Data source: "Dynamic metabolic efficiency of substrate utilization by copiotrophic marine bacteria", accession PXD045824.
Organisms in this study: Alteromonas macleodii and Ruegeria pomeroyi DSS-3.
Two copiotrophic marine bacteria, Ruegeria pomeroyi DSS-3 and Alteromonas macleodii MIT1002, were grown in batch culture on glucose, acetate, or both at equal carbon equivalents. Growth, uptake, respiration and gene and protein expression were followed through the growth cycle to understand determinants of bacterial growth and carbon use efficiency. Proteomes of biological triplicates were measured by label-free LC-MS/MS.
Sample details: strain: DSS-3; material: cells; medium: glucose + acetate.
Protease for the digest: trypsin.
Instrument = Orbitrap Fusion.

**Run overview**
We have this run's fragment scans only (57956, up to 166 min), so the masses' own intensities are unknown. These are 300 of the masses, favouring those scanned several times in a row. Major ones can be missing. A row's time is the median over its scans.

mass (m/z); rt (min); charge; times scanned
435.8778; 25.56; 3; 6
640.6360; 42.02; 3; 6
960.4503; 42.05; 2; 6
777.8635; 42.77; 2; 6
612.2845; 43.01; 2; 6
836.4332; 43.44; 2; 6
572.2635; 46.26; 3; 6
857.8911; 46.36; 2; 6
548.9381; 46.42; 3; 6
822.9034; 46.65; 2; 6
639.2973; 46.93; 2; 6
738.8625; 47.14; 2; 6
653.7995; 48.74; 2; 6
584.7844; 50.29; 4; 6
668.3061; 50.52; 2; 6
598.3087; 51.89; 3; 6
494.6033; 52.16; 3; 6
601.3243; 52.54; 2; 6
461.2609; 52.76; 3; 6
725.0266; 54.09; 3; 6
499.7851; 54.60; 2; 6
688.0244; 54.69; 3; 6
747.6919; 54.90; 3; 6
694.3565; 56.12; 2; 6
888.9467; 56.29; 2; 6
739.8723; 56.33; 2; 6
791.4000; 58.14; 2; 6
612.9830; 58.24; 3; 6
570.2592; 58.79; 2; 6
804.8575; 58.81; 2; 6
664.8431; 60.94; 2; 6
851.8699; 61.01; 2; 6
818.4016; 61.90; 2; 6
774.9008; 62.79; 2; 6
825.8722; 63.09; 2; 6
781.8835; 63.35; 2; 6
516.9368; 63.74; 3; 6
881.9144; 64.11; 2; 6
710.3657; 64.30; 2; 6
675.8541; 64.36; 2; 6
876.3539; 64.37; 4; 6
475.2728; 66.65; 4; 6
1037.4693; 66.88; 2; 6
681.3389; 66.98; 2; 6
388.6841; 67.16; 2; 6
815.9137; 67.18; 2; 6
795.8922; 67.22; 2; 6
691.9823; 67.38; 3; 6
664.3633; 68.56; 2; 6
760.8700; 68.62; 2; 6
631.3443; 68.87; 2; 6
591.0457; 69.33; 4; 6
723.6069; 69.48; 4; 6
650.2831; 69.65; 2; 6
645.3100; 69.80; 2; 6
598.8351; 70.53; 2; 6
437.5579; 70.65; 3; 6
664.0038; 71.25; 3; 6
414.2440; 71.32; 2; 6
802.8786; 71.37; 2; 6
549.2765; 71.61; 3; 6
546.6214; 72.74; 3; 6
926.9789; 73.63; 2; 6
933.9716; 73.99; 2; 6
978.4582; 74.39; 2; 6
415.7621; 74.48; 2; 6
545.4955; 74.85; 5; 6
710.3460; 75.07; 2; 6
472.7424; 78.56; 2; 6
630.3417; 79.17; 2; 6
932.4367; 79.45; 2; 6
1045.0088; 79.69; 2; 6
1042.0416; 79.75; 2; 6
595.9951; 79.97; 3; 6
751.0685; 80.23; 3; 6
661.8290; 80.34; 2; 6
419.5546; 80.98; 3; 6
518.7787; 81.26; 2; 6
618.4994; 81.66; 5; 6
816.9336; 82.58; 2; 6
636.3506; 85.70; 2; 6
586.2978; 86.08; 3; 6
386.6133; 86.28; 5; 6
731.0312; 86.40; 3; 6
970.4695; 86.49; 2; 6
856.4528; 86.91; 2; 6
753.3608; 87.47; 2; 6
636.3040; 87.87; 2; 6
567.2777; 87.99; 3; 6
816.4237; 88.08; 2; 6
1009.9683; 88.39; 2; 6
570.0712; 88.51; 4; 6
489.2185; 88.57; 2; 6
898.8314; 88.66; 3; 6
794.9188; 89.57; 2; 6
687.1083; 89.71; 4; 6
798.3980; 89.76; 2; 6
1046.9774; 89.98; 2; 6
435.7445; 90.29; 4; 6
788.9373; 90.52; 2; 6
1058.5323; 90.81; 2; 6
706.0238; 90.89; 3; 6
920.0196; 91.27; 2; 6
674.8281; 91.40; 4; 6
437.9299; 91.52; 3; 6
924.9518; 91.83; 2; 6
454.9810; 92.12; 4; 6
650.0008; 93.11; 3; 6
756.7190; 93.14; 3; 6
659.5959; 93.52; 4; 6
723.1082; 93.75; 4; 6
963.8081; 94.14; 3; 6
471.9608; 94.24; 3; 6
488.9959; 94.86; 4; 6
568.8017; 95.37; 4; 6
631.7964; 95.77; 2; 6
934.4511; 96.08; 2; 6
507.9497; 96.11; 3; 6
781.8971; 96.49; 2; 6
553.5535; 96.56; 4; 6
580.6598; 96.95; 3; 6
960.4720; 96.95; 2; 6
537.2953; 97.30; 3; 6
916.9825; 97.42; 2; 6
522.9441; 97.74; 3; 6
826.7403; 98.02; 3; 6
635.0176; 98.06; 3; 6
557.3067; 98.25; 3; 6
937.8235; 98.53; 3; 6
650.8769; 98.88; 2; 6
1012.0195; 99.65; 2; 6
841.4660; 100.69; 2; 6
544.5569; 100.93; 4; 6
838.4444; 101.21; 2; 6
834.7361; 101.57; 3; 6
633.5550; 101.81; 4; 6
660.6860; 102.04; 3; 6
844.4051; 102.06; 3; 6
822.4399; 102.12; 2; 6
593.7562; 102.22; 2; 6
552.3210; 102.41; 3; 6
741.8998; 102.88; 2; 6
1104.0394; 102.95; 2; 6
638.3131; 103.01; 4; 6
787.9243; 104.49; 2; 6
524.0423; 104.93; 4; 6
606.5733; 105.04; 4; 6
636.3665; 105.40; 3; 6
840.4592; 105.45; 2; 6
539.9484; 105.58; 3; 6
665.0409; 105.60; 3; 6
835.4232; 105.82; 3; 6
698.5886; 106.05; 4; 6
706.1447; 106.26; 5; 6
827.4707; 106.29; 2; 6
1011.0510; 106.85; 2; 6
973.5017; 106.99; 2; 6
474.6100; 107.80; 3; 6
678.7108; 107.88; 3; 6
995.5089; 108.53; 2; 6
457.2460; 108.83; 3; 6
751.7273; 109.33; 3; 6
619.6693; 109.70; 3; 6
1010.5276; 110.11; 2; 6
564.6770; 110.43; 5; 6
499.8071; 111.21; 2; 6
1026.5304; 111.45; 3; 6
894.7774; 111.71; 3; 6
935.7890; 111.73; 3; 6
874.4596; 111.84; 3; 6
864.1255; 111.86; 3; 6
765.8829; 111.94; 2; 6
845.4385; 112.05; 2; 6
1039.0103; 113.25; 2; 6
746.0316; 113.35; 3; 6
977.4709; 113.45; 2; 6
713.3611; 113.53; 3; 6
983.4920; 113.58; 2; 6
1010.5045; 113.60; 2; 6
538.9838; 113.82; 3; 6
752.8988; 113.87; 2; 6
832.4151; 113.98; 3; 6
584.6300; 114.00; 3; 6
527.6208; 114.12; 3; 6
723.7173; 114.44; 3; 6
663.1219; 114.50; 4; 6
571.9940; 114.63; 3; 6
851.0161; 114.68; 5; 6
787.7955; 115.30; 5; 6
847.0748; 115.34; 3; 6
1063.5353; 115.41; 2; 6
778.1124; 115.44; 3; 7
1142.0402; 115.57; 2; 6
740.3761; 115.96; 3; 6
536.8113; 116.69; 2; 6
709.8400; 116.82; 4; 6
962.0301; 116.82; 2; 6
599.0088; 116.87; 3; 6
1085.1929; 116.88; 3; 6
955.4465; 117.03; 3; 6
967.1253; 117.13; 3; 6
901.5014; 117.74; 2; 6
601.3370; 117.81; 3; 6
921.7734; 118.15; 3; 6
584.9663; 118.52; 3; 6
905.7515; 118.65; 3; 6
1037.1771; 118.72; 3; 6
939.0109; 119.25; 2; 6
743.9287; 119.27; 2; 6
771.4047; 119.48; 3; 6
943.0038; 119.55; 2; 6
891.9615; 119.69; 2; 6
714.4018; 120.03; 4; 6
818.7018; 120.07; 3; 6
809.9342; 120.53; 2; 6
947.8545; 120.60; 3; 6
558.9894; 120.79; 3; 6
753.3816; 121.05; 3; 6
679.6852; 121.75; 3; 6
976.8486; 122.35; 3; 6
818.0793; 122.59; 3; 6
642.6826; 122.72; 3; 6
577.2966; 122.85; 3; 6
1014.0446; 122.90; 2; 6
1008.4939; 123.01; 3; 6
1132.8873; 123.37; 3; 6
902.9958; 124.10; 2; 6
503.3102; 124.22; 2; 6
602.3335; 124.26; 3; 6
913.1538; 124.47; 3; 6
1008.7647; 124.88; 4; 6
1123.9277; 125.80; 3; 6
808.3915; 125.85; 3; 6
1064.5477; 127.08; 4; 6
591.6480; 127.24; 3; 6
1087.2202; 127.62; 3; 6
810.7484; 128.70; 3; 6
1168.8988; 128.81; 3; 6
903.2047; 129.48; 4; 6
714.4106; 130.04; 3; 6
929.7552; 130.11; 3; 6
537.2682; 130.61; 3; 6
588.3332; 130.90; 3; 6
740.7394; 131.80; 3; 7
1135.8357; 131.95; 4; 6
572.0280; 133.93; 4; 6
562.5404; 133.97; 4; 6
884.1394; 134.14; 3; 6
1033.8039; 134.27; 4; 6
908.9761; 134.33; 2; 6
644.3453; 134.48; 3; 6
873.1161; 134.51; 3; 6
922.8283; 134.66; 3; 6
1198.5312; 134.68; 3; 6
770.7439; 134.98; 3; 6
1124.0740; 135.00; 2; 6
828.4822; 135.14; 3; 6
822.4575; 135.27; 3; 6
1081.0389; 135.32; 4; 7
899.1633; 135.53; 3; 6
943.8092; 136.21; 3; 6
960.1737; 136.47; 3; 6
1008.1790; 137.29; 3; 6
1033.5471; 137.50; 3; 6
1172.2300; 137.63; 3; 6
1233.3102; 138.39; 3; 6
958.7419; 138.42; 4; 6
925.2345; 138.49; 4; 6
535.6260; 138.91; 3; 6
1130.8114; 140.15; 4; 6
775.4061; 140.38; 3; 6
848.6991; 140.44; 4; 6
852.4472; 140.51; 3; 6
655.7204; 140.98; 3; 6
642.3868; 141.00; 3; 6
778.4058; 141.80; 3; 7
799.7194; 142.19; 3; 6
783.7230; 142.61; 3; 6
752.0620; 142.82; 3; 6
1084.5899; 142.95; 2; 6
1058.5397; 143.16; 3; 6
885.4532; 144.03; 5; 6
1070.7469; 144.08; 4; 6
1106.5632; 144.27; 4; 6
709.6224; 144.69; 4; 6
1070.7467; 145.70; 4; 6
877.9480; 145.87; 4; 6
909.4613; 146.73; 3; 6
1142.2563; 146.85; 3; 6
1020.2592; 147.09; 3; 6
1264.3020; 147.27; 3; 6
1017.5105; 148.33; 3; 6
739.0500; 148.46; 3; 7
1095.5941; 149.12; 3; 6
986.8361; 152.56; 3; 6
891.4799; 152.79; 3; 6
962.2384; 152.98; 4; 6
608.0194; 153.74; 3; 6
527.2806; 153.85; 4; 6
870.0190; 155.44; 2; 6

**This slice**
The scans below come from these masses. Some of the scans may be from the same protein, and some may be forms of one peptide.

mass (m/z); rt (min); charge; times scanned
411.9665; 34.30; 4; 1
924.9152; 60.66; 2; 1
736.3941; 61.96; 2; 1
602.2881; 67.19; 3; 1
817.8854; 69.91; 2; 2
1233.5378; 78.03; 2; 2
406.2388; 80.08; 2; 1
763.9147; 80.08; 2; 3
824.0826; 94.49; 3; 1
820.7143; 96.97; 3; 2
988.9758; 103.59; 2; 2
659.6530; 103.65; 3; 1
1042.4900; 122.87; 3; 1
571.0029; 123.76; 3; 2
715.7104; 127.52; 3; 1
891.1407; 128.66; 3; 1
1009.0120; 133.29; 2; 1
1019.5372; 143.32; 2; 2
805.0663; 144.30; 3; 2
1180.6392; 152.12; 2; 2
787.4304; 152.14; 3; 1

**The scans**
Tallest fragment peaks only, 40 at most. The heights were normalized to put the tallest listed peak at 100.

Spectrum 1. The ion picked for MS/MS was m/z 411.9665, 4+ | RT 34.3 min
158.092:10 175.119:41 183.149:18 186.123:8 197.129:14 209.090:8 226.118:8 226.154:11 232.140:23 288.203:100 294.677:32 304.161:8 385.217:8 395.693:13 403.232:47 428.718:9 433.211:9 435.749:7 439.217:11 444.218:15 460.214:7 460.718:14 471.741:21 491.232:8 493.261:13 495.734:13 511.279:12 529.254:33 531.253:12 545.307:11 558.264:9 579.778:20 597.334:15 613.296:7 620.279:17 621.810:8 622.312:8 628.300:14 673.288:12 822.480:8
Identified fragments: 158.092 = y1-NH3+; 175.119 = y1+; 288.203 = y2+; 294.677 = b4++; 444.218 = b7-H2O++; 529.254 = y9++
Proposed peptide: RRQFMADVSHELR
Confidence: 0.55
Competing matches: PVASSSTPRARTEER selected as M+1 0.10
More than one peptide fits the precursor and some of the fragments.
From: histidine kinase (ALFOR1_30613, A0A6T9Y127, Alteromonas macleodii), if the peptide is right

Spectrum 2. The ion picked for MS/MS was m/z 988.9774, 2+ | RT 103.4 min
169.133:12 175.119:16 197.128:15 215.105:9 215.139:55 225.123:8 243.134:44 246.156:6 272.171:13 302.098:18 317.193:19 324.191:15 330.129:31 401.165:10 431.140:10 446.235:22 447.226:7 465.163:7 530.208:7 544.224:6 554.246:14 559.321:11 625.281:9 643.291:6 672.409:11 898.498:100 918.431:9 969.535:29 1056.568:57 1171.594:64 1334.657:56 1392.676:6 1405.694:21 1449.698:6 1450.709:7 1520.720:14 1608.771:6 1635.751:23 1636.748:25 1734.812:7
Identified fragments: 175.119 = y1+; 215.139 = a2+; 225.123 = b2-H2O+; 243.134 = b2+; 246.156 = y2+; 302.098 = int(DDA); 317.193 = y3+; 324.191 = b3-H2O+; 330.129 = int(VDD); 401.165 = int(VDDA); 446.235 = y4+; 465.163 = int(DDAY); 554.246 = b5-H2O+; 559.321 = y5+; 625.281 = b6-H2O+; 643.291 = b6+; 672.409 = y6+; 898.498 = y8+; 969.535 = y9+; 1056.568 = y10+; 1171.594 = y11+; 1334.657 = y12+; 1405.694 = y13+; 1520.720 = y14+; 1635.751 = y15+; 1636.748 = y15+ 13C; 1734.812 = y16+
Proposed peptide: EIVDDAYDSAPELIEAAR
Confidence: 0.99
Competing matches: nothing close
From: Serine acetyltransferase (cysE, Q5LR82)

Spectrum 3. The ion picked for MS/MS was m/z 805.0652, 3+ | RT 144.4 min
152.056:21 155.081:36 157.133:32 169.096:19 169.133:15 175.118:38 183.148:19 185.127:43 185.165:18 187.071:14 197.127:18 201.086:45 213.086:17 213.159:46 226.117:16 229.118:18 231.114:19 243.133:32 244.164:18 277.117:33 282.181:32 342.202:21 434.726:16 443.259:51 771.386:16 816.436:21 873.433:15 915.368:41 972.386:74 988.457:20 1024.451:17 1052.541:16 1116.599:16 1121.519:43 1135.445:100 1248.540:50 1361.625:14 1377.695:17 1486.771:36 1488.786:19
Identified fragments: nothing assigned
Proposed peptide: unknown

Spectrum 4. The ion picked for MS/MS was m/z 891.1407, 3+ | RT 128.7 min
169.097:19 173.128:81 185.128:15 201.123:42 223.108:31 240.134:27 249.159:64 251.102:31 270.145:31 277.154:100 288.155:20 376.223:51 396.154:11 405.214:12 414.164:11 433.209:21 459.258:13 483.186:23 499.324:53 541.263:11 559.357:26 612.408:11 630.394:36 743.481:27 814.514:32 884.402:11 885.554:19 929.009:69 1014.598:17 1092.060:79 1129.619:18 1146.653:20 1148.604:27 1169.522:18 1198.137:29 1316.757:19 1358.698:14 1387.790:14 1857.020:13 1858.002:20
Identified fragments: 185.128 = int(AL); 249.159 = a2+; 277.154 = b2+; 376.223 = b3+; 559.357 = y5+; 630.394 = y6+; 743.481 = y7+; 814.514 = y8+; 885.554 = y9+; 1014.598 = y10+; 1092.060 = y21++; 1129.619 = y11+; 1148.604 = y22++; 1198.137 = y23++
Proposed peptide: YLVLPMRPEGSEGLDEAALAALVTR
Confidence: 0.90
Competing matches: nothing close
From: nitrile hydratase (nthA, Q5LTU8)
Another precursor seems to contribute: SISYYSIPAATEAGLGDFSKLPAALK, charge 3, m/z 890.80; its peaks: 201.123 = b2+; 288.155 = b3+; 499.324 = y5+; 612.408 = y6+; 1146.653 = y11+; 1316.757 = y13+; 1387.790 = y14+; 1857.020 = y19+

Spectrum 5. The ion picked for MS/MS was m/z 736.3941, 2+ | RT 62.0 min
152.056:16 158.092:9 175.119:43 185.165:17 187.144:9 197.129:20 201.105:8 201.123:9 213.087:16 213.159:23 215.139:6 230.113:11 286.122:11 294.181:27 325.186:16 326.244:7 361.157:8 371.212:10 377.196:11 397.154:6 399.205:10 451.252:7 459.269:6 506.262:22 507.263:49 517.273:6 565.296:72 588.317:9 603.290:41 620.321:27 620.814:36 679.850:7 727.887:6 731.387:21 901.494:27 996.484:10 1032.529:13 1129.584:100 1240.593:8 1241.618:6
Identified fragments: 158.092 = y1-NH3+; 175.119 = y1+; 187.144 = a2+; 197.129 = b2-H2O+; 215.139 = b2+; 230.113 = int(TQ); 286.122 = int(PMG); 325.186 = b3-H2O+; 377.196 = y3+; 399.205 = int(PMGI); 451.252 = y8++; 565.296 = y10++; 603.290 = y5+; 620.321 = y11-H2O++; 620.814 = y11-NH3++; 679.850 = y12++; 731.387 = y6+; 901.494 = y8+; 1032.529 = y9+; 1129.584 = y10+
Proposed peptide: ITQPMGIKPEAMR
Confidence: 0.99
Competing matches: nothing close
From: PaaX domain protein (SPO0734, Q5LVG8)

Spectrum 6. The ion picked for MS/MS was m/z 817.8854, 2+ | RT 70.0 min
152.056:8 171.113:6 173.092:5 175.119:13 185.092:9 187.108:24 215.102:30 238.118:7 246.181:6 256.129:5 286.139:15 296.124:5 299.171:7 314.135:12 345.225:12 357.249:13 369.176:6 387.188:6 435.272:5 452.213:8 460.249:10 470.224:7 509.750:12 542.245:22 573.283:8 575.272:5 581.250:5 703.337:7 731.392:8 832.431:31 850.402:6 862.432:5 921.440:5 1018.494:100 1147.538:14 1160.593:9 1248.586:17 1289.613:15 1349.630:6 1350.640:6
Identified fragments: 171.113 = int(VA); 173.092 = int(AT); 175.119 = y1+; 187.108 = a2+; 215.102 = b2+; 286.139 = b3+; 345.225 = y3+; 369.176 = b4-H2O+; 387.188 = b4+; 460.249 = y4+; 470.224 = b5-H2O+; 509.750 = y9++; 575.272 = y5+; 703.337 = y6+; 850.402 = y7+; 921.440 = y8+; 1018.494 = y9+; 1147.538 = y10+; 1248.586 = y11+; 1349.630 = y12+; 1350.640 = y12+ 13C
Proposed peptide: DVATTEPAFQDDAVR
Confidence: 0.99
Competing matches: nothing close
From: UPF0246 protein SPO0106 (SPO0106, Q5LWQ9)

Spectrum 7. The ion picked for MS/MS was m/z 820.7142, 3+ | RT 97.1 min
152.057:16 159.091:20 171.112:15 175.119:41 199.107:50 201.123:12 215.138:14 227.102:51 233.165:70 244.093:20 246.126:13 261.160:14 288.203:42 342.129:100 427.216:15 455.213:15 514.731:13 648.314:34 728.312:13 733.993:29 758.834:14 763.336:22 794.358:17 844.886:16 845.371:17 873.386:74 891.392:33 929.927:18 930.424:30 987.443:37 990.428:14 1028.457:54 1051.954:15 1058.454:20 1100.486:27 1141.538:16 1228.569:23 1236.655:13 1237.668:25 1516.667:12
Identified fragments: 171.112 = int(LG); 175.119 = y1+; 199.107 = int(PE-CO); 201.123 = int(SL); 227.102 = int(PE); 233.165 = a2+; 244.093 = int(QD); 261.160 = b2+; 288.203 = y2+; 342.129 = int(PED); 455.213 = int(PEDL); 514.731 = y8++; 648.314 = y5+; 733.993 = y19+++; 758.834 = y12++; 763.336 = y6+; 794.358 = y13++; 844.886 = y14++; 873.386 = y15++; 891.392 = y7+; 929.927 = y16++; 930.424 = y16++ 13C; 987.443 = y17++; 1028.457 = y8+; 1051.954 = y18++; 1100.486 = y19++; 1141.538 = y9+; 1228.569 = y10+; 1516.667 = y12+
Proposed peptide: LFPEDLGTAC(+57.02)QSLHQDC(+57.02)AELR
Confidence: 0.99
Competing matches: nothing close
From: PaaX domain protein (SPO0734, Q5LVG8)

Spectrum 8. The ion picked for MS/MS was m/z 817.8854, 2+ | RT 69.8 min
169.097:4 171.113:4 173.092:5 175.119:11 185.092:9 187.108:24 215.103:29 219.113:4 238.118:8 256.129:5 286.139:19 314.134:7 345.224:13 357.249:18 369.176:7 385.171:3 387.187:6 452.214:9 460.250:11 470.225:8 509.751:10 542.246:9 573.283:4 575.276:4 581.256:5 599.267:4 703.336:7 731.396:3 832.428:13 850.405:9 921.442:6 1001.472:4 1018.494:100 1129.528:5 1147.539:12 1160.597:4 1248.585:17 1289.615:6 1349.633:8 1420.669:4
Same precursor as scan 6 and at about the same time. Recurring here: that scan's y6+, y7+, y8+, y9+, y9++, y10+, y11+ and y12+.
Identified fragments: 169.097 = int(PA); 171.113 = int(VA); 173.092 = int(AT); 175.119 = y1+; 187.108 = a2+; 215.103 = b2+; 219.113 = int(AF); 286.139 = b3+; 345.224 = y3+; 369.176 = b4-H2O+; 387.187 = b4+; 460.250 = y4+; 470.225 = b5-H2O+; 509.751 = y9++; 575.276 = y5+; 599.267 = b6-H2O+; 703.336 = y6+; 850.405 = y7+; 921.442 = y8+; 1001.472 = y9-NH3+; 1018.494 = y9+; 1129.528 = y10-H2O+; 1147.539 = y10+; 1248.585 = y11+; 1349.633 = y12+; 1420.669 = y13+
Proposed peptide: DVATTEPAFQDDAVR
Confidence: 0.99
Competing matches: nothing close
From: UPF0246 protein SPO0106 (SPO0106, Q5LWQ9)

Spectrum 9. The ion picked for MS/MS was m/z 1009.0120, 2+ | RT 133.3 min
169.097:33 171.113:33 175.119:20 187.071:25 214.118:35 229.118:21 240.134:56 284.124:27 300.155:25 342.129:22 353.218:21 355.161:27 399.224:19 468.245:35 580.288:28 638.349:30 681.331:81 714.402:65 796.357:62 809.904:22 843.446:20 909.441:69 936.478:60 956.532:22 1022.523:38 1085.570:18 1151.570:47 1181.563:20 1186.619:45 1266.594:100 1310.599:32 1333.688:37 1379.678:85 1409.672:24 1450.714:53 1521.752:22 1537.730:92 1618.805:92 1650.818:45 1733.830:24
Identified fragments: 169.097 = int(PA); 171.113 = b2+; 175.119 = y1+; 229.118 = int(ID); 240.134 = int(PAA); 284.124 = int(DPA); 300.155 = int(ALD); 353.218 = int(PAAL); 355.161 = int(DPAA); 399.224 = b4+; 468.245 = int(PAALD); 580.288 = y4+; 638.349 = b7+; 681.331 = y5+; 796.357 = y6+; 809.904 = y14++; 909.441 = y7+; 1022.523 = y8+; 1151.570 = y9+; 1266.594 = y10+; 1379.678 = y11+; 1450.714 = y12+; 1521.752 = y13+; 1618.805 = y14+; 1733.830 = y15+
Proposed peptide: GLIDPAALDEIIDTYQNR
Confidence: 0.99
Competing matches: nothing close
From: nitrile hydratase (nthA, Q5LTU8)

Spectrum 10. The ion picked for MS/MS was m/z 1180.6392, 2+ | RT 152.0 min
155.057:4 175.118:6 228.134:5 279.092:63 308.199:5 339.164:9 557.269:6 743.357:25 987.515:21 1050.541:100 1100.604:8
Identified fragments: 228.134 = int(QV); 308.199 = int(PLP); 339.164 = b3-H2O+; 557.269 = b5-H2O+; 743.357 = y7+; 987.515 = b9+; 1050.541 = y10+; 1100.604 = b10+
Proposed peptide: EQVFALLDALPLPPLPALNEAE
Confidence: 0.60
Competing matches: nothing close
From: PaaX domain protein (SPO0734, Q5LVG8), if the peptide is right

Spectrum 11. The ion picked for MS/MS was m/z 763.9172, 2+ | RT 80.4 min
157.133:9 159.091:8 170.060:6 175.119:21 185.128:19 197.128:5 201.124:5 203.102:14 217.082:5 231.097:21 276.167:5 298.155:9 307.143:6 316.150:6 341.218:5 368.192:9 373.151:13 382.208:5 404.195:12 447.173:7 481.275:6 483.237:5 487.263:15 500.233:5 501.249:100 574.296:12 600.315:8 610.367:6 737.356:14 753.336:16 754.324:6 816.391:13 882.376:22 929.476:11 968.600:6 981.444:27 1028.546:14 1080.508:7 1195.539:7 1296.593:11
Identified fragments: 157.133 = a2+; 185.128 = b2+; 197.128 = int(VP); 201.124 = int(LS); 217.082 = int(SE); 307.143 = y2+; 316.150 = int(SEV); 382.208 = b5-H2O+; 404.195 = y3+; 481.275 = b6-H2O+; 483.237 = y4-H2O+; 501.249 = y4+; 600.315 = y5+; 816.391 = y7+; 929.476 = y8+; 1028.546 = y9+
Proposed peptide: IAAGSVVLSEVPPC(+57.02)K
Confidence: 0.99
Competing matches: nothing close
From: Serine acetyltransferase (cysE, Q5LR82)

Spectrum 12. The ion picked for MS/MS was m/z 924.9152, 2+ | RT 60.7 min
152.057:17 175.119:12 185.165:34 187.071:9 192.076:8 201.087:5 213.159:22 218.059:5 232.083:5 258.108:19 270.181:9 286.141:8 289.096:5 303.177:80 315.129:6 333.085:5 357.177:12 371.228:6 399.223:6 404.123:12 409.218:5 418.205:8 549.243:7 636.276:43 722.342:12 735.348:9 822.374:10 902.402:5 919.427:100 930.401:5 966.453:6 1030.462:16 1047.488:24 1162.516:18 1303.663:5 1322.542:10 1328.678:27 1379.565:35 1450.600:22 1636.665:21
Identified fragments: 175.119 = y1+; 185.165 = a2+; 187.071 = int(GE); 201.087 = int(EA); 213.159 = b2+; 218.059 = int(GC(+57.02)); 258.108 = int(GEA); 270.181 = b3+; 286.141 = int(VGE); 289.096 = int(AGC(+57.02)); 303.177 = y2+; 315.129 = int(GEAG); 333.085 = int(GC(+57.02)D); 357.177 = int(VGEA); 371.228 = a4+; 399.223 = b4+; 404.123 = int(C(+57.02)DQ); 418.205 = y3+; 549.243 = y4+; 636.276 = y5+; 735.348 = y6+; 822.374 = y7+; 902.402 = y8-NH3+; 919.427 = y8+; 930.401 = b9+; 1030.462 = y9-NH3+; 1047.488 = y9+; 1162.516 = y10+; 1322.542 = y11+; 1379.565 = y12+; 1450.600 = y13+; 1636.665 = y15+
Proposed peptide: IVGEAGC(+57.02)DQPSVSMDQR
Confidence: 0.99
Competing matches: nothing close
From: Serine acetyltransferase (cysE, Q5LR82)

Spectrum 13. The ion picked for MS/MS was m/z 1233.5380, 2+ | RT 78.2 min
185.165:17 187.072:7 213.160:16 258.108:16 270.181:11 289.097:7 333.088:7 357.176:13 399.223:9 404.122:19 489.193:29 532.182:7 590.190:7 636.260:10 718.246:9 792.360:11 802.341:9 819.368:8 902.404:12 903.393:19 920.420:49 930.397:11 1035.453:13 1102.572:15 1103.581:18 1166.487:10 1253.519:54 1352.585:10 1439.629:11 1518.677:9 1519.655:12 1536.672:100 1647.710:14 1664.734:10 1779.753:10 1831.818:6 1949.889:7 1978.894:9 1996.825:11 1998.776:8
Against scan 12, the neutral mass is about 617.25 Da heavier. Shared peaks include that scan's b2+, b3+, b4+ and b9+. Shifted by that mass: scan 12's y1+ to 792.360 (y7+ here), y2+ to 920.420 (y8+ here), y3+ to 1035.453 (y9+ here), y4+ to 1166.487 (y10+ here), y5+ to 1253.519 (y11+ here).
Identified fragments: 185.165 = a2+; 187.072 = int(GE); 213.160 = b2+; 258.108 = int(GEA); 270.181 = b3+; 289.097 = int(AGC(+57.02)); 333.088 = int(GC(+57.02)D); 357.176 = int(VGEA); 399.223 = b4+; 404.122 = int(C(+57.02)DQ); 489.193 = y5+; 636.260 = y6+; 792.360 = y7+; 802.341 = b8+; 902.404 = y8-H2O+; 903.393 = y8-NH3+; 920.420 = y8+; 930.397 = b9+; 1035.453 = y9+; 1166.487 = y10+; 1253.519 = y11+; 1352.585 = y12+; 1439.629 = y13+; 1518.677 = y14-H2O+; 1519.655 = y14-NH3+; 1536.672 = y14+; 1647.710 = y15-NH3+; 1664.734 = y15+; 1779.753 = y16+; 1996.825 = y18+
Proposed peptide: IVGEAGC(+57.02)DQPSVSMDQRFPNGSD
Confidence: 0.99
Competing matches: nothing close
From: Serine acetyltransferase (cysE, Q5LR82)

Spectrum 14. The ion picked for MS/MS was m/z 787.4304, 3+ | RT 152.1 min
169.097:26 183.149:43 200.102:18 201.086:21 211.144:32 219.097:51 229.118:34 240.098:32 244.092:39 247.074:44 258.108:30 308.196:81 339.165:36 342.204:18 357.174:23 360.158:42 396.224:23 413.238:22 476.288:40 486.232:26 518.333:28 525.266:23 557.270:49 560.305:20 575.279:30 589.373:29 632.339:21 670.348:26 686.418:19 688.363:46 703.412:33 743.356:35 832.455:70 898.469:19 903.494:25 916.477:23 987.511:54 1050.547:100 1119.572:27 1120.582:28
Identified fragments: 169.097 = int(PA); 183.149 = int(LP-CO); 201.086 = y2-H2O+; 211.144 = int(LP); 219.097 = y2+; 229.118 = int(LD); 240.098 = b2-H2O+; 244.092 = int(NE); 258.108 = b2+; 308.196 = int(PLP); 339.165 = b3-H2O+; 357.174 = b3+; 396.224 = int(PALN); 413.238 = int(ALLD); 476.288 = int(PPLPA); 486.232 = b4-H2O+; 518.333 = int(PLPPL); 525.266 = int(PALNE); 557.270 = b5-H2O+; 575.279 = b5+; 589.373 = int(PPLPAL); 670.348 = b6-H2O+; 688.363 = b6+; 743.356 = y7+; 898.469 = b8-H2O+; 916.477 = b8+; 987.511 = b9+; 1050.547 = y10+
Proposed peptide: EQVFALLDALPLPPLPALNEAE
Confidence: 0.90
Competing matches: nothing close
From: PaaX domain protein (SPO0734, Q5LVG8)

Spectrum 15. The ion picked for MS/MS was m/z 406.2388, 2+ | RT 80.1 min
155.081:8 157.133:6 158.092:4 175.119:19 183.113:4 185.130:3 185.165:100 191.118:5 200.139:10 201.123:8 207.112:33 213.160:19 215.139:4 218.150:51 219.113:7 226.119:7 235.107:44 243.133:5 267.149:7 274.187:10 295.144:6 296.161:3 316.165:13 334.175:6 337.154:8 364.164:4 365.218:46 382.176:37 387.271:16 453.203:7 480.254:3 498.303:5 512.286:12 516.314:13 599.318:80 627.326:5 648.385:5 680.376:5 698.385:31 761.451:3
Identified fragments: 185.165 = a2+; 191.118 = int(FA-CO); 200.139 = y2-H2O+; 201.123 = y2-NH3+; 207.112 = int(SF-CO); 213.160 = b2+; 218.150 = y2+; 219.113 = int(FA); 235.107 = int(SF); 267.149 = int(FF-CO); 295.144 = int(FF); 316.165 = int(VSF-H2O); 334.175 = int(VSF); 364.164 = int(SFF-H2O); 365.218 = y3+; 382.176 = int(SFF); 512.286 = y4+; 599.318 = y5+; 680.376 = y6-H2O+; 698.385 = y6+
Proposed peptide: IVSFFAK
Confidence: 0.99
Competing matches: nothing close
From: UPF0246 protein SPO0106 (SPO0106, Q5LWQ9)

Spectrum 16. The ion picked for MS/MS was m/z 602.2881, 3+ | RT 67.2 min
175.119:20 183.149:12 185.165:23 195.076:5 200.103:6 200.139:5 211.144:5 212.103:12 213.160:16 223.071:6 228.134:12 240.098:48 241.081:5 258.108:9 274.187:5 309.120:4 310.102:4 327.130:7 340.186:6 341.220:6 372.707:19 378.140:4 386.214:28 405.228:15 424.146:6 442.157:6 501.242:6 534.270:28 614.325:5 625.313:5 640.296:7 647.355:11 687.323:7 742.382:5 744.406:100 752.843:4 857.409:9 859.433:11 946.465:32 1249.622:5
Identified fragments: 175.119 = y1+; 640.296 = y5+; 687.323 = y11++; 752.843 = y12++
Proposed peptide: ADLMAVYERDPAC(+57.02)HR selected as M+1
Confidence: 0.65
Competing matches: nothing close
From: Serine acetyltransferase (cysE, Q5LR82), if the peptide is right

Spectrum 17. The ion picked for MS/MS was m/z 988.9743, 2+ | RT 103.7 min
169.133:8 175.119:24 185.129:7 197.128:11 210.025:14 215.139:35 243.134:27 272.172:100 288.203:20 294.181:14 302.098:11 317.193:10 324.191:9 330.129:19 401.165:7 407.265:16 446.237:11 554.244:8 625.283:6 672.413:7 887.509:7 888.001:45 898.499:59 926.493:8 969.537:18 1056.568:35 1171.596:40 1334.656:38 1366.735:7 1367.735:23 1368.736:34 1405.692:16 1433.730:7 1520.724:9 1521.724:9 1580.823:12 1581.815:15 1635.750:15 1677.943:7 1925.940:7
The same precursor as scan 2 and at about the same time. Recurring here: that scan's y8+, y9+, y10+, y11+, y12+, y13+, y14+ and y15+.
Identified fragments: 175.119 = y1+; 215.139 = a2+; 243.134 = b2+; 302.098 = int(DDA); 317.193 = y3+; 324.191 = b3-H2O+; 330.129 = int(VDD); 401.165 = int(VDDA); 446.237 = y4+; 554.244 = b5-H2O+; 625.283 = b6-H2O+; 898.499 = y8+; 969.537 = y9+; 1056.568 = y10+; 1171.596 = y11+; 1334.656 = y12+; 1405.692 = y13+; 1520.724 = y14+; 1521.724 = y14+ 13C; 1635.750 = y15+
Proposed peptide: EIVDDAYDSAPELIEAAR
Confidence: 0.99
Competing matches: nothing close
From: Serine acetyltransferase (cysE, Q5LR82)

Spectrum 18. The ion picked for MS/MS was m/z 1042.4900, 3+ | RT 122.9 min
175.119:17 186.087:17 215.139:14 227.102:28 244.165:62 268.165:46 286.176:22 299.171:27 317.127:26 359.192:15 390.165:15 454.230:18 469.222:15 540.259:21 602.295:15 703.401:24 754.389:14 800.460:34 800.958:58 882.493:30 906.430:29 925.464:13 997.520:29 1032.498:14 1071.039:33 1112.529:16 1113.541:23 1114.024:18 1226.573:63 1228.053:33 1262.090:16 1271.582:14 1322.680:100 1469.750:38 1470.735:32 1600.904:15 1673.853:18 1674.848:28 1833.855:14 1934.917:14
Identified fragments: 175.119 = y1+; 186.087 = int(AN); 215.139 = int(TI); 227.102 = int(PE); 268.165 = b3-H2O+; 286.176 = b3+; 299.171 = int(IAN); 317.127 = int(ANM); 390.165 = int(PEY); 454.230 = b5-NH3+; 469.222 = y3+; 540.259 = y4+; 602.295 = b6+; 754.389 = y6+; 882.493 = y7+; 997.520 = y8+; 1112.529 = y9+; 1113.541 = y19++; 1226.573 = y21++; 1228.053 = b23-NH3++; 1262.090 = y22++; 1322.680 = y11+; 1469.750 = y12+; 1673.853 = y14+; 1674.848 = y14+ 13C; 1833.855 = y15+; 1934.917 = y16+
Proposed peptide: ATIANMAPEYGATC(+57.02)GFFPIDDKTLAYMR selected as M+1
Confidence: 0.90
Competing matches: nothing close
From: Aconitate hydratase (acnA, Q5LR20)

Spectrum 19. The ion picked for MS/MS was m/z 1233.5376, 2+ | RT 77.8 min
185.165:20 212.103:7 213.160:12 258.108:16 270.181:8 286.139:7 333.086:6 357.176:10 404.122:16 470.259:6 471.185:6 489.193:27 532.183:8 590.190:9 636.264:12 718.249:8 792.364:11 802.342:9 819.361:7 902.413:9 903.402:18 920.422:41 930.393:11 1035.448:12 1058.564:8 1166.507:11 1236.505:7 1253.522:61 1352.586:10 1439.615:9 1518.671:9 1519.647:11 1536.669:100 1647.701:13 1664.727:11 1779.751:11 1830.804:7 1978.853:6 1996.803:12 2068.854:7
The same precursor as scan 13 and at about the same time. Recurring here: that scan's y9+, y11+, y12+, y13+, y14+, y15+, y16+ and y18+.
Identified fragments: 185.165 = a2+; 212.103 = int(PN); 213.160 = b2+; 258.108 = int(GEA); 270.181 = b3+; 286.139 = int(VGE); 333.086 = int(GC(+57.02)D); 357.176 = int(VGEA); 404.122 = int(C(+57.02)DQ); 470.259 = b5+; 471.185 = y5-H2O+; 489.193 = y5+; 636.264 = y6+; 792.364 = y7+; 802.342 = b8+; 902.413 = y8-H2O+; 903.402 = y8-NH3+; 920.422 = y8+; 930.393 = b9+; 1035.448 = y9+; 1236.505 = y11-NH3+; 1253.522 = y11+; 1352.586 = y12+; 1439.615 = y13+; 1518.671 = y14-H2O+; 1519.647 = y14-NH3+; 1536.669 = y14+; 1647.701 = y15-NH3+; 1664.727 = y15+; 1779.751 = y16+; 1830.804 = b17+; 1996.803 = y18+
Proposed peptide: IVGEAGC(+57.02)DQPSVSMDQRFPNGSD
Confidence: 0.99
Competing matches: nothing close
From: Serine acetyltransferase (cysE, Q5LR82)

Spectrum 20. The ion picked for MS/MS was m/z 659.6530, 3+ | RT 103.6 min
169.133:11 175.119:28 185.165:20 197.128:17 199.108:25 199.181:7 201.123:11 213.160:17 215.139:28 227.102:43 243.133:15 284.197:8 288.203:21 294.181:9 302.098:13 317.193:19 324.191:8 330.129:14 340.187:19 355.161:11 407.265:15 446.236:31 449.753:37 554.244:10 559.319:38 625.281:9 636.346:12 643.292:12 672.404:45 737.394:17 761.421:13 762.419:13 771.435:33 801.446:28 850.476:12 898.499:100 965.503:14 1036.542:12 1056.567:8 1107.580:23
The same neutral mass as scan 2, at another charge and at about the same time. The peaks in common include that scan's b6+, y1+, y3+, y4+, y5+, y6+, y8+ and y10+.
Identified fragments: 175.119 = y1+; 185.165 = int(IV-CO); 199.108 = int(PE-CO); 213.160 = int(IV); 215.139 = a2+; 227.102 = int(PE); 243.133 = b2+; 302.098 = int(DDA); 317.193 = y3+; 324.191 = b3-H2O+; 330.129 = int(VDD); 340.187 = int(PEL); 446.236 = y4+; 449.753 = y8++; 554.244 = b5-H2O+; 559.319 = y5+; 625.281 = b6-H2O+; 643.292 = b6+; 672.404 = y6+; 801.446 = y7+; 898.499 = y8+; 1056.567 = y10+
Proposed peptide: EIVDDAYDSAPELIEAAR
Confidence: 0.99
Competing matches: nothing close
From: Serine acetyltransferase (cysE, Q5LR82)

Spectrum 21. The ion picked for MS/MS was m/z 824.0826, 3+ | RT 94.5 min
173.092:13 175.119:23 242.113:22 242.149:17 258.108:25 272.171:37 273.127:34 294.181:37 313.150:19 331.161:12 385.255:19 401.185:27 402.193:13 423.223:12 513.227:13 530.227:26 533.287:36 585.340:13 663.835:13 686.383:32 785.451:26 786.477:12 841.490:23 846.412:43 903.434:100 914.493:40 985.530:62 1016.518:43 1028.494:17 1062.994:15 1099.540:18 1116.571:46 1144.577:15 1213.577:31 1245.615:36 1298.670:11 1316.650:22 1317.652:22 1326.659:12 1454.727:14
Identified fragments: 175.119 = y1+; 533.287 = y5+; 663.835 = b12++; 846.412 = y8+; 903.434 = y9+; 1016.518 = y10+; 1028.494 = b9+; 1099.540 = b10+; 1144.577 = y11+; 1213.577 = b11+; 1298.670 = a12+; 1326.659 = b12+; 1454.727 = b13+
Proposed peptide: GINTERDIEANLQIGPTDAGMVR
Confidence: 0.90
Competing matches: nothing close
From: Uncharacterized protein (HW564_14275, A0A850LJM0)
Another precursor seems to contribute: ATSAAEMAEVTAEIPR, charge 2, m/z 823.91; its peaks: 173.092 = b2+; 272.171 = y2+; 331.161 = b4+; 385.255 = y3+; 686.383 = y6+; 785.451 = y7+; 914.493 = y8+; 985.530 = y9+; 1116.571 = y10+; 1245.615 = y11+; 1316.650 = y12+

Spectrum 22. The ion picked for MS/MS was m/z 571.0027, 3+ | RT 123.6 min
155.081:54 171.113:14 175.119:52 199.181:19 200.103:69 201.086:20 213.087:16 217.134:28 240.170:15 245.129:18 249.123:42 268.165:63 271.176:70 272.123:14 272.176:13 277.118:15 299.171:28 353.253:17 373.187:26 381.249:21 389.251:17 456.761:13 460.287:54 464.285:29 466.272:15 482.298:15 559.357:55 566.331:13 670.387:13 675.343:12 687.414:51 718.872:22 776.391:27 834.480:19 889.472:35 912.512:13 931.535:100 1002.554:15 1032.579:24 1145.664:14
Identified fragments: 155.081 = int(PG); 171.113 = int(GL); 175.119 = y1+; 200.103 = b3+; 217.134 = int(PF-CO); 245.129 = int(PF); 268.165 = int(PGL); 271.176 = y2-NH3+; 299.171 = b4+; 373.187 = int(PFQ); 381.249 = int(PGLL); 389.251 = y3+; 460.287 = y4+; 466.272 = y8++; 482.298 = int(PGLLT); 559.357 = y5+; 566.331 = b7+; 670.387 = y6-NH3+; 687.414 = y6+; 834.480 = y7+; 931.535 = y8+; 1032.579 = y9+; 1145.664 = y10+
Proposed peptide: AAGVPGLLTPFQVATLR
Confidence: 0.99
Competing matches: nothing close
From: PaaX domain protein (SPO0734, Q5LVG8)

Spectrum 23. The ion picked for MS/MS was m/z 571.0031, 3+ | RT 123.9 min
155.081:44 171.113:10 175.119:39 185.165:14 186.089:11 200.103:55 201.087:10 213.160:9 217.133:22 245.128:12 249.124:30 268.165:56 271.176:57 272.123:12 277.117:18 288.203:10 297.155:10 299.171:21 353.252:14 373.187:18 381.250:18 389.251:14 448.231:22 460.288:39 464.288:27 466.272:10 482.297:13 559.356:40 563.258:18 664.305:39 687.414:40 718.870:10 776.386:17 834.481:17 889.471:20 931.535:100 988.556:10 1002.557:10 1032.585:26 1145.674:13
Same precursor as scan 22 and at about the same time. Shared peaks include scan 22's y4+, y5+, y6+, y7+, y8+, y8++, y9+ and y10+.
Identified fragments: 155.081 = int(PG); 171.113 = int(GL); 175.119 = y1+; 200.103 = b3+; 217.133 = int(PF-CO); 245.128 = int(PF); 268.165 = int(PGL); 271.176 = y2-NH3+; 288.203 = y2+; 299.171 = b4+; 373.187 = int(PFQ); 381.250 = int(PGLL); 389.251 = y3+; 460.288 = y4+; 466.272 = y8++; 482.297 = int(PGLLT); 559.356 = y5+; 687.414 = y6+; 834.481 = y7+; 931.535 = y8+; 1032.585 = y9+; 1145.674 = y10+
Proposed peptide: AAGVPGLLTPFQVATLR
Confidence: 0.99
Competing matches: nothing close
From: PaaX domain protein (SPO0734, Q5LVG8)

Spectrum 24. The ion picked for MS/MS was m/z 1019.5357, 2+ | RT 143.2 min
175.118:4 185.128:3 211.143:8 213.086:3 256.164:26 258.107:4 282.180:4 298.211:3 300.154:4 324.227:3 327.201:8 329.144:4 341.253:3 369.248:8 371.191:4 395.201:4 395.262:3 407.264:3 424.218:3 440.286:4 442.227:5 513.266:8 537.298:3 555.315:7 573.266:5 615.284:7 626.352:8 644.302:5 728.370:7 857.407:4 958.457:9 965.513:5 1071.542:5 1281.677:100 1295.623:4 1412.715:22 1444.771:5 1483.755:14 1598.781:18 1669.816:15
Identified fragments: 175.118 = y1+; 185.128 = int(AL); 211.143 = int(PL); 256.164 = b3+; 258.107 = int(ADA); 298.211 = int(ALL); 300.154 = int(LAD); 324.227 = int(PLL); 341.253 = a4+; 369.248 = b4+; 371.191 = int(LADA); 395.201 = y3+; 440.286 = b5+; 537.298 = b6-H2O+; 555.315 = b6+; 615.284 = y5+; 626.352 = b7+; 728.370 = y6+; 857.407 = y7+; 958.457 = y8+; 1071.542 = y9+; 1281.677 = y11+; 1412.715 = y12+; 1483.755 = y13+; 1598.781 = y14+; 1669.816 = y15+
Proposed peptide: AALLADAMPLLTELGYYGR
Confidence: 0.99
Competing matches: nothing close
From: nitrile hydratase (nthA, Q5LTU8)

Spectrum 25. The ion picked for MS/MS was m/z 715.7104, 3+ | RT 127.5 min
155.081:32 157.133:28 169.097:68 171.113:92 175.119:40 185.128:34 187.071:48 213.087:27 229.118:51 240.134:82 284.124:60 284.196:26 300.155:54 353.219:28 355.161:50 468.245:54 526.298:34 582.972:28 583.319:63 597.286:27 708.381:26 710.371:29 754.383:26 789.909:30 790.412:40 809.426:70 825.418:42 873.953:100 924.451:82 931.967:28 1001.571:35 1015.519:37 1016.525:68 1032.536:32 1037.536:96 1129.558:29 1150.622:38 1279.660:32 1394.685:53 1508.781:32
Identified fragments: nothing assigned
Proposed peptide: none found

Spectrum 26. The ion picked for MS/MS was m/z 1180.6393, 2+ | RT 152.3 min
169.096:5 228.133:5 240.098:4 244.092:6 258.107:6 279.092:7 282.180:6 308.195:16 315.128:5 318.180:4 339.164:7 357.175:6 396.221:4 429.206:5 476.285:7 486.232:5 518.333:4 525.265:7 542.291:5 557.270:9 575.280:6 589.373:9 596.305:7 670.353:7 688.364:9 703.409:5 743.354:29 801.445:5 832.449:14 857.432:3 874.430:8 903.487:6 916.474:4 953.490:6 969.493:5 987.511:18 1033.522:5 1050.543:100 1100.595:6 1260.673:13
The same neutral mass as scan 14, in a different charge state and at about the same time. Recurring here: scan 14's b2+, b3+, b5+, b6+, b8+, b9+, y7+ and y10+.
Identified fragments: 169.096 = int(PA); 228.133 = int(QV); 240.098 = b2-H2O+; 244.092 = int(NE); 258.107 = b2+; 282.180 = int(ALP); 308.195 = int(PLP); 315.128 = int(NEA); 318.180 = int(VFA); 339.164 = b3-H2O+; 357.175 = b3+; 396.221 = int(PALN); 476.285 = int(PPLPA); 486.232 = b4-H2O+; 518.333 = int(PLPPL); 525.265 = int(PALNE); 557.270 = b5-H2O+; 575.280 = b5+; 596.305 = int(PALNEA); 670.353 = b6-H2O+; 688.364 = b6+; 743.354 = y7+; 801.445 = b7+; 916.474 = b8+; 953.490 = y9+; 969.493 = b9-H2O+; 987.511 = b9+; 1033.522 = y10-NH3+; 1050.543 = y10+; 1100.595 = b10+; 1260.673 = y12+
Proposed peptide: EQVFALLDALPLPPLPALNEAE
Confidence: 0.99
Competing matches: nothing close
From: PaaX domain protein (SPO0734, Q5LVG8)

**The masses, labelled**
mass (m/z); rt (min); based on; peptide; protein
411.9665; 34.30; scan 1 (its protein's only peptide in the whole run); RRQFMADVSHELR (uncertain); histidine kinase (A0A6T9Y127), if the peptide is right (rests on one peptide)
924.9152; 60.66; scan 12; IVGEAGC(+57.02)DQPSVSMDQR; cysE
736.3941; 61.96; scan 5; ITQPMGIKPEAMR; PaaX domain protein (Q5LVG8)
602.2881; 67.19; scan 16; ADLMAVYERDPAC(+57.02)HR selected as M+1 (uncertain); cysE, if the peptide is right
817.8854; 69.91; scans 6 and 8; DVATTEPAFQDDAVR; SPO0106
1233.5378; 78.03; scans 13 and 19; IVGEAGC(+57.02)DQPSVSMDQRFPNGSD; cysE
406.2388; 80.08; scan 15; IVSFFAK; SPO0106
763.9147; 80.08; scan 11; IAAGSVVLSEVPPC(+57.02)K; cysE
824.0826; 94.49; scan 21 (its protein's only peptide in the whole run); GINTERDIEANLQIGPTDAGMVR; Uncharacterized protein (A0A850LJM0) (rests on one peptide)
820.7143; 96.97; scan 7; LFPEDLGTAC(+57.02)QSLHQDC(+57.02)AELR; PaaX domain protein (Q5LVG8)
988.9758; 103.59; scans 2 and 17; EIVDDAYDSAPELIEAAR; cysE
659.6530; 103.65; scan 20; EIVDDAYDSAPELIEAAR; cysE
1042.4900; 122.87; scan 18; ATIANMAPEYGATC(+57.02)GFFPIDDKTLAYMR selected as M+1; acnA
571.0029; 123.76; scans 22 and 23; AAGVPGLLTPFQVATLR; PaaX domain protein (Q5LVG8)
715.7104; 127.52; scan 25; unlabelled; -
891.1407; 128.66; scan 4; YLVLPMRPEGSEGLDEAALAALVTR; nthA
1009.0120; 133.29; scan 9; GLIDPAALDEIIDTYQNR; nthA
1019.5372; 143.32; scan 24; AALLADAMPLLTELGYYGR; nthA
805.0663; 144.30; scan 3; unlabelled; -
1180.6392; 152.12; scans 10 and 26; EQVFALLDALPLPPLPALNEAE; PaaX domain protein (Q5LVG8)
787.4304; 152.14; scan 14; EQVFALLDALPLPPLPALNEAE; PaaX domain protein (Q5LVG8)

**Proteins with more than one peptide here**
- Scans 2, 11, 12, 13, 17, 19 and 20: 4 peptides of Serine acetyltransferase (cysE, Q5LR82). These scans cover residues 70-87, 225-239 and 248-270 of its 270 residues. Scan 16 may belong here too.
- Scans 4, 9 and 24: 3 peptides of nitrile hydratase (nthA, Q5LTU8). These scans cover residues 32-49, 70-88 and 167-191 of its 204 residues.
- Scans 5, 7, 14, 22, 23 and 26: 4 peptides of PaaX domain protein (SPO0734, Q5LVG8). These scans cover residues 50-62, 175-212 and 245-266 of its 266 residues. Scan 10 may belong here too.
- Scans 6, 8 and 15: 2 peptides of UPF0246 protein SPO0106 (SPO0106, Q5LWQ9). These scans cover residues 17-31 and 201-207 of its 256 residues.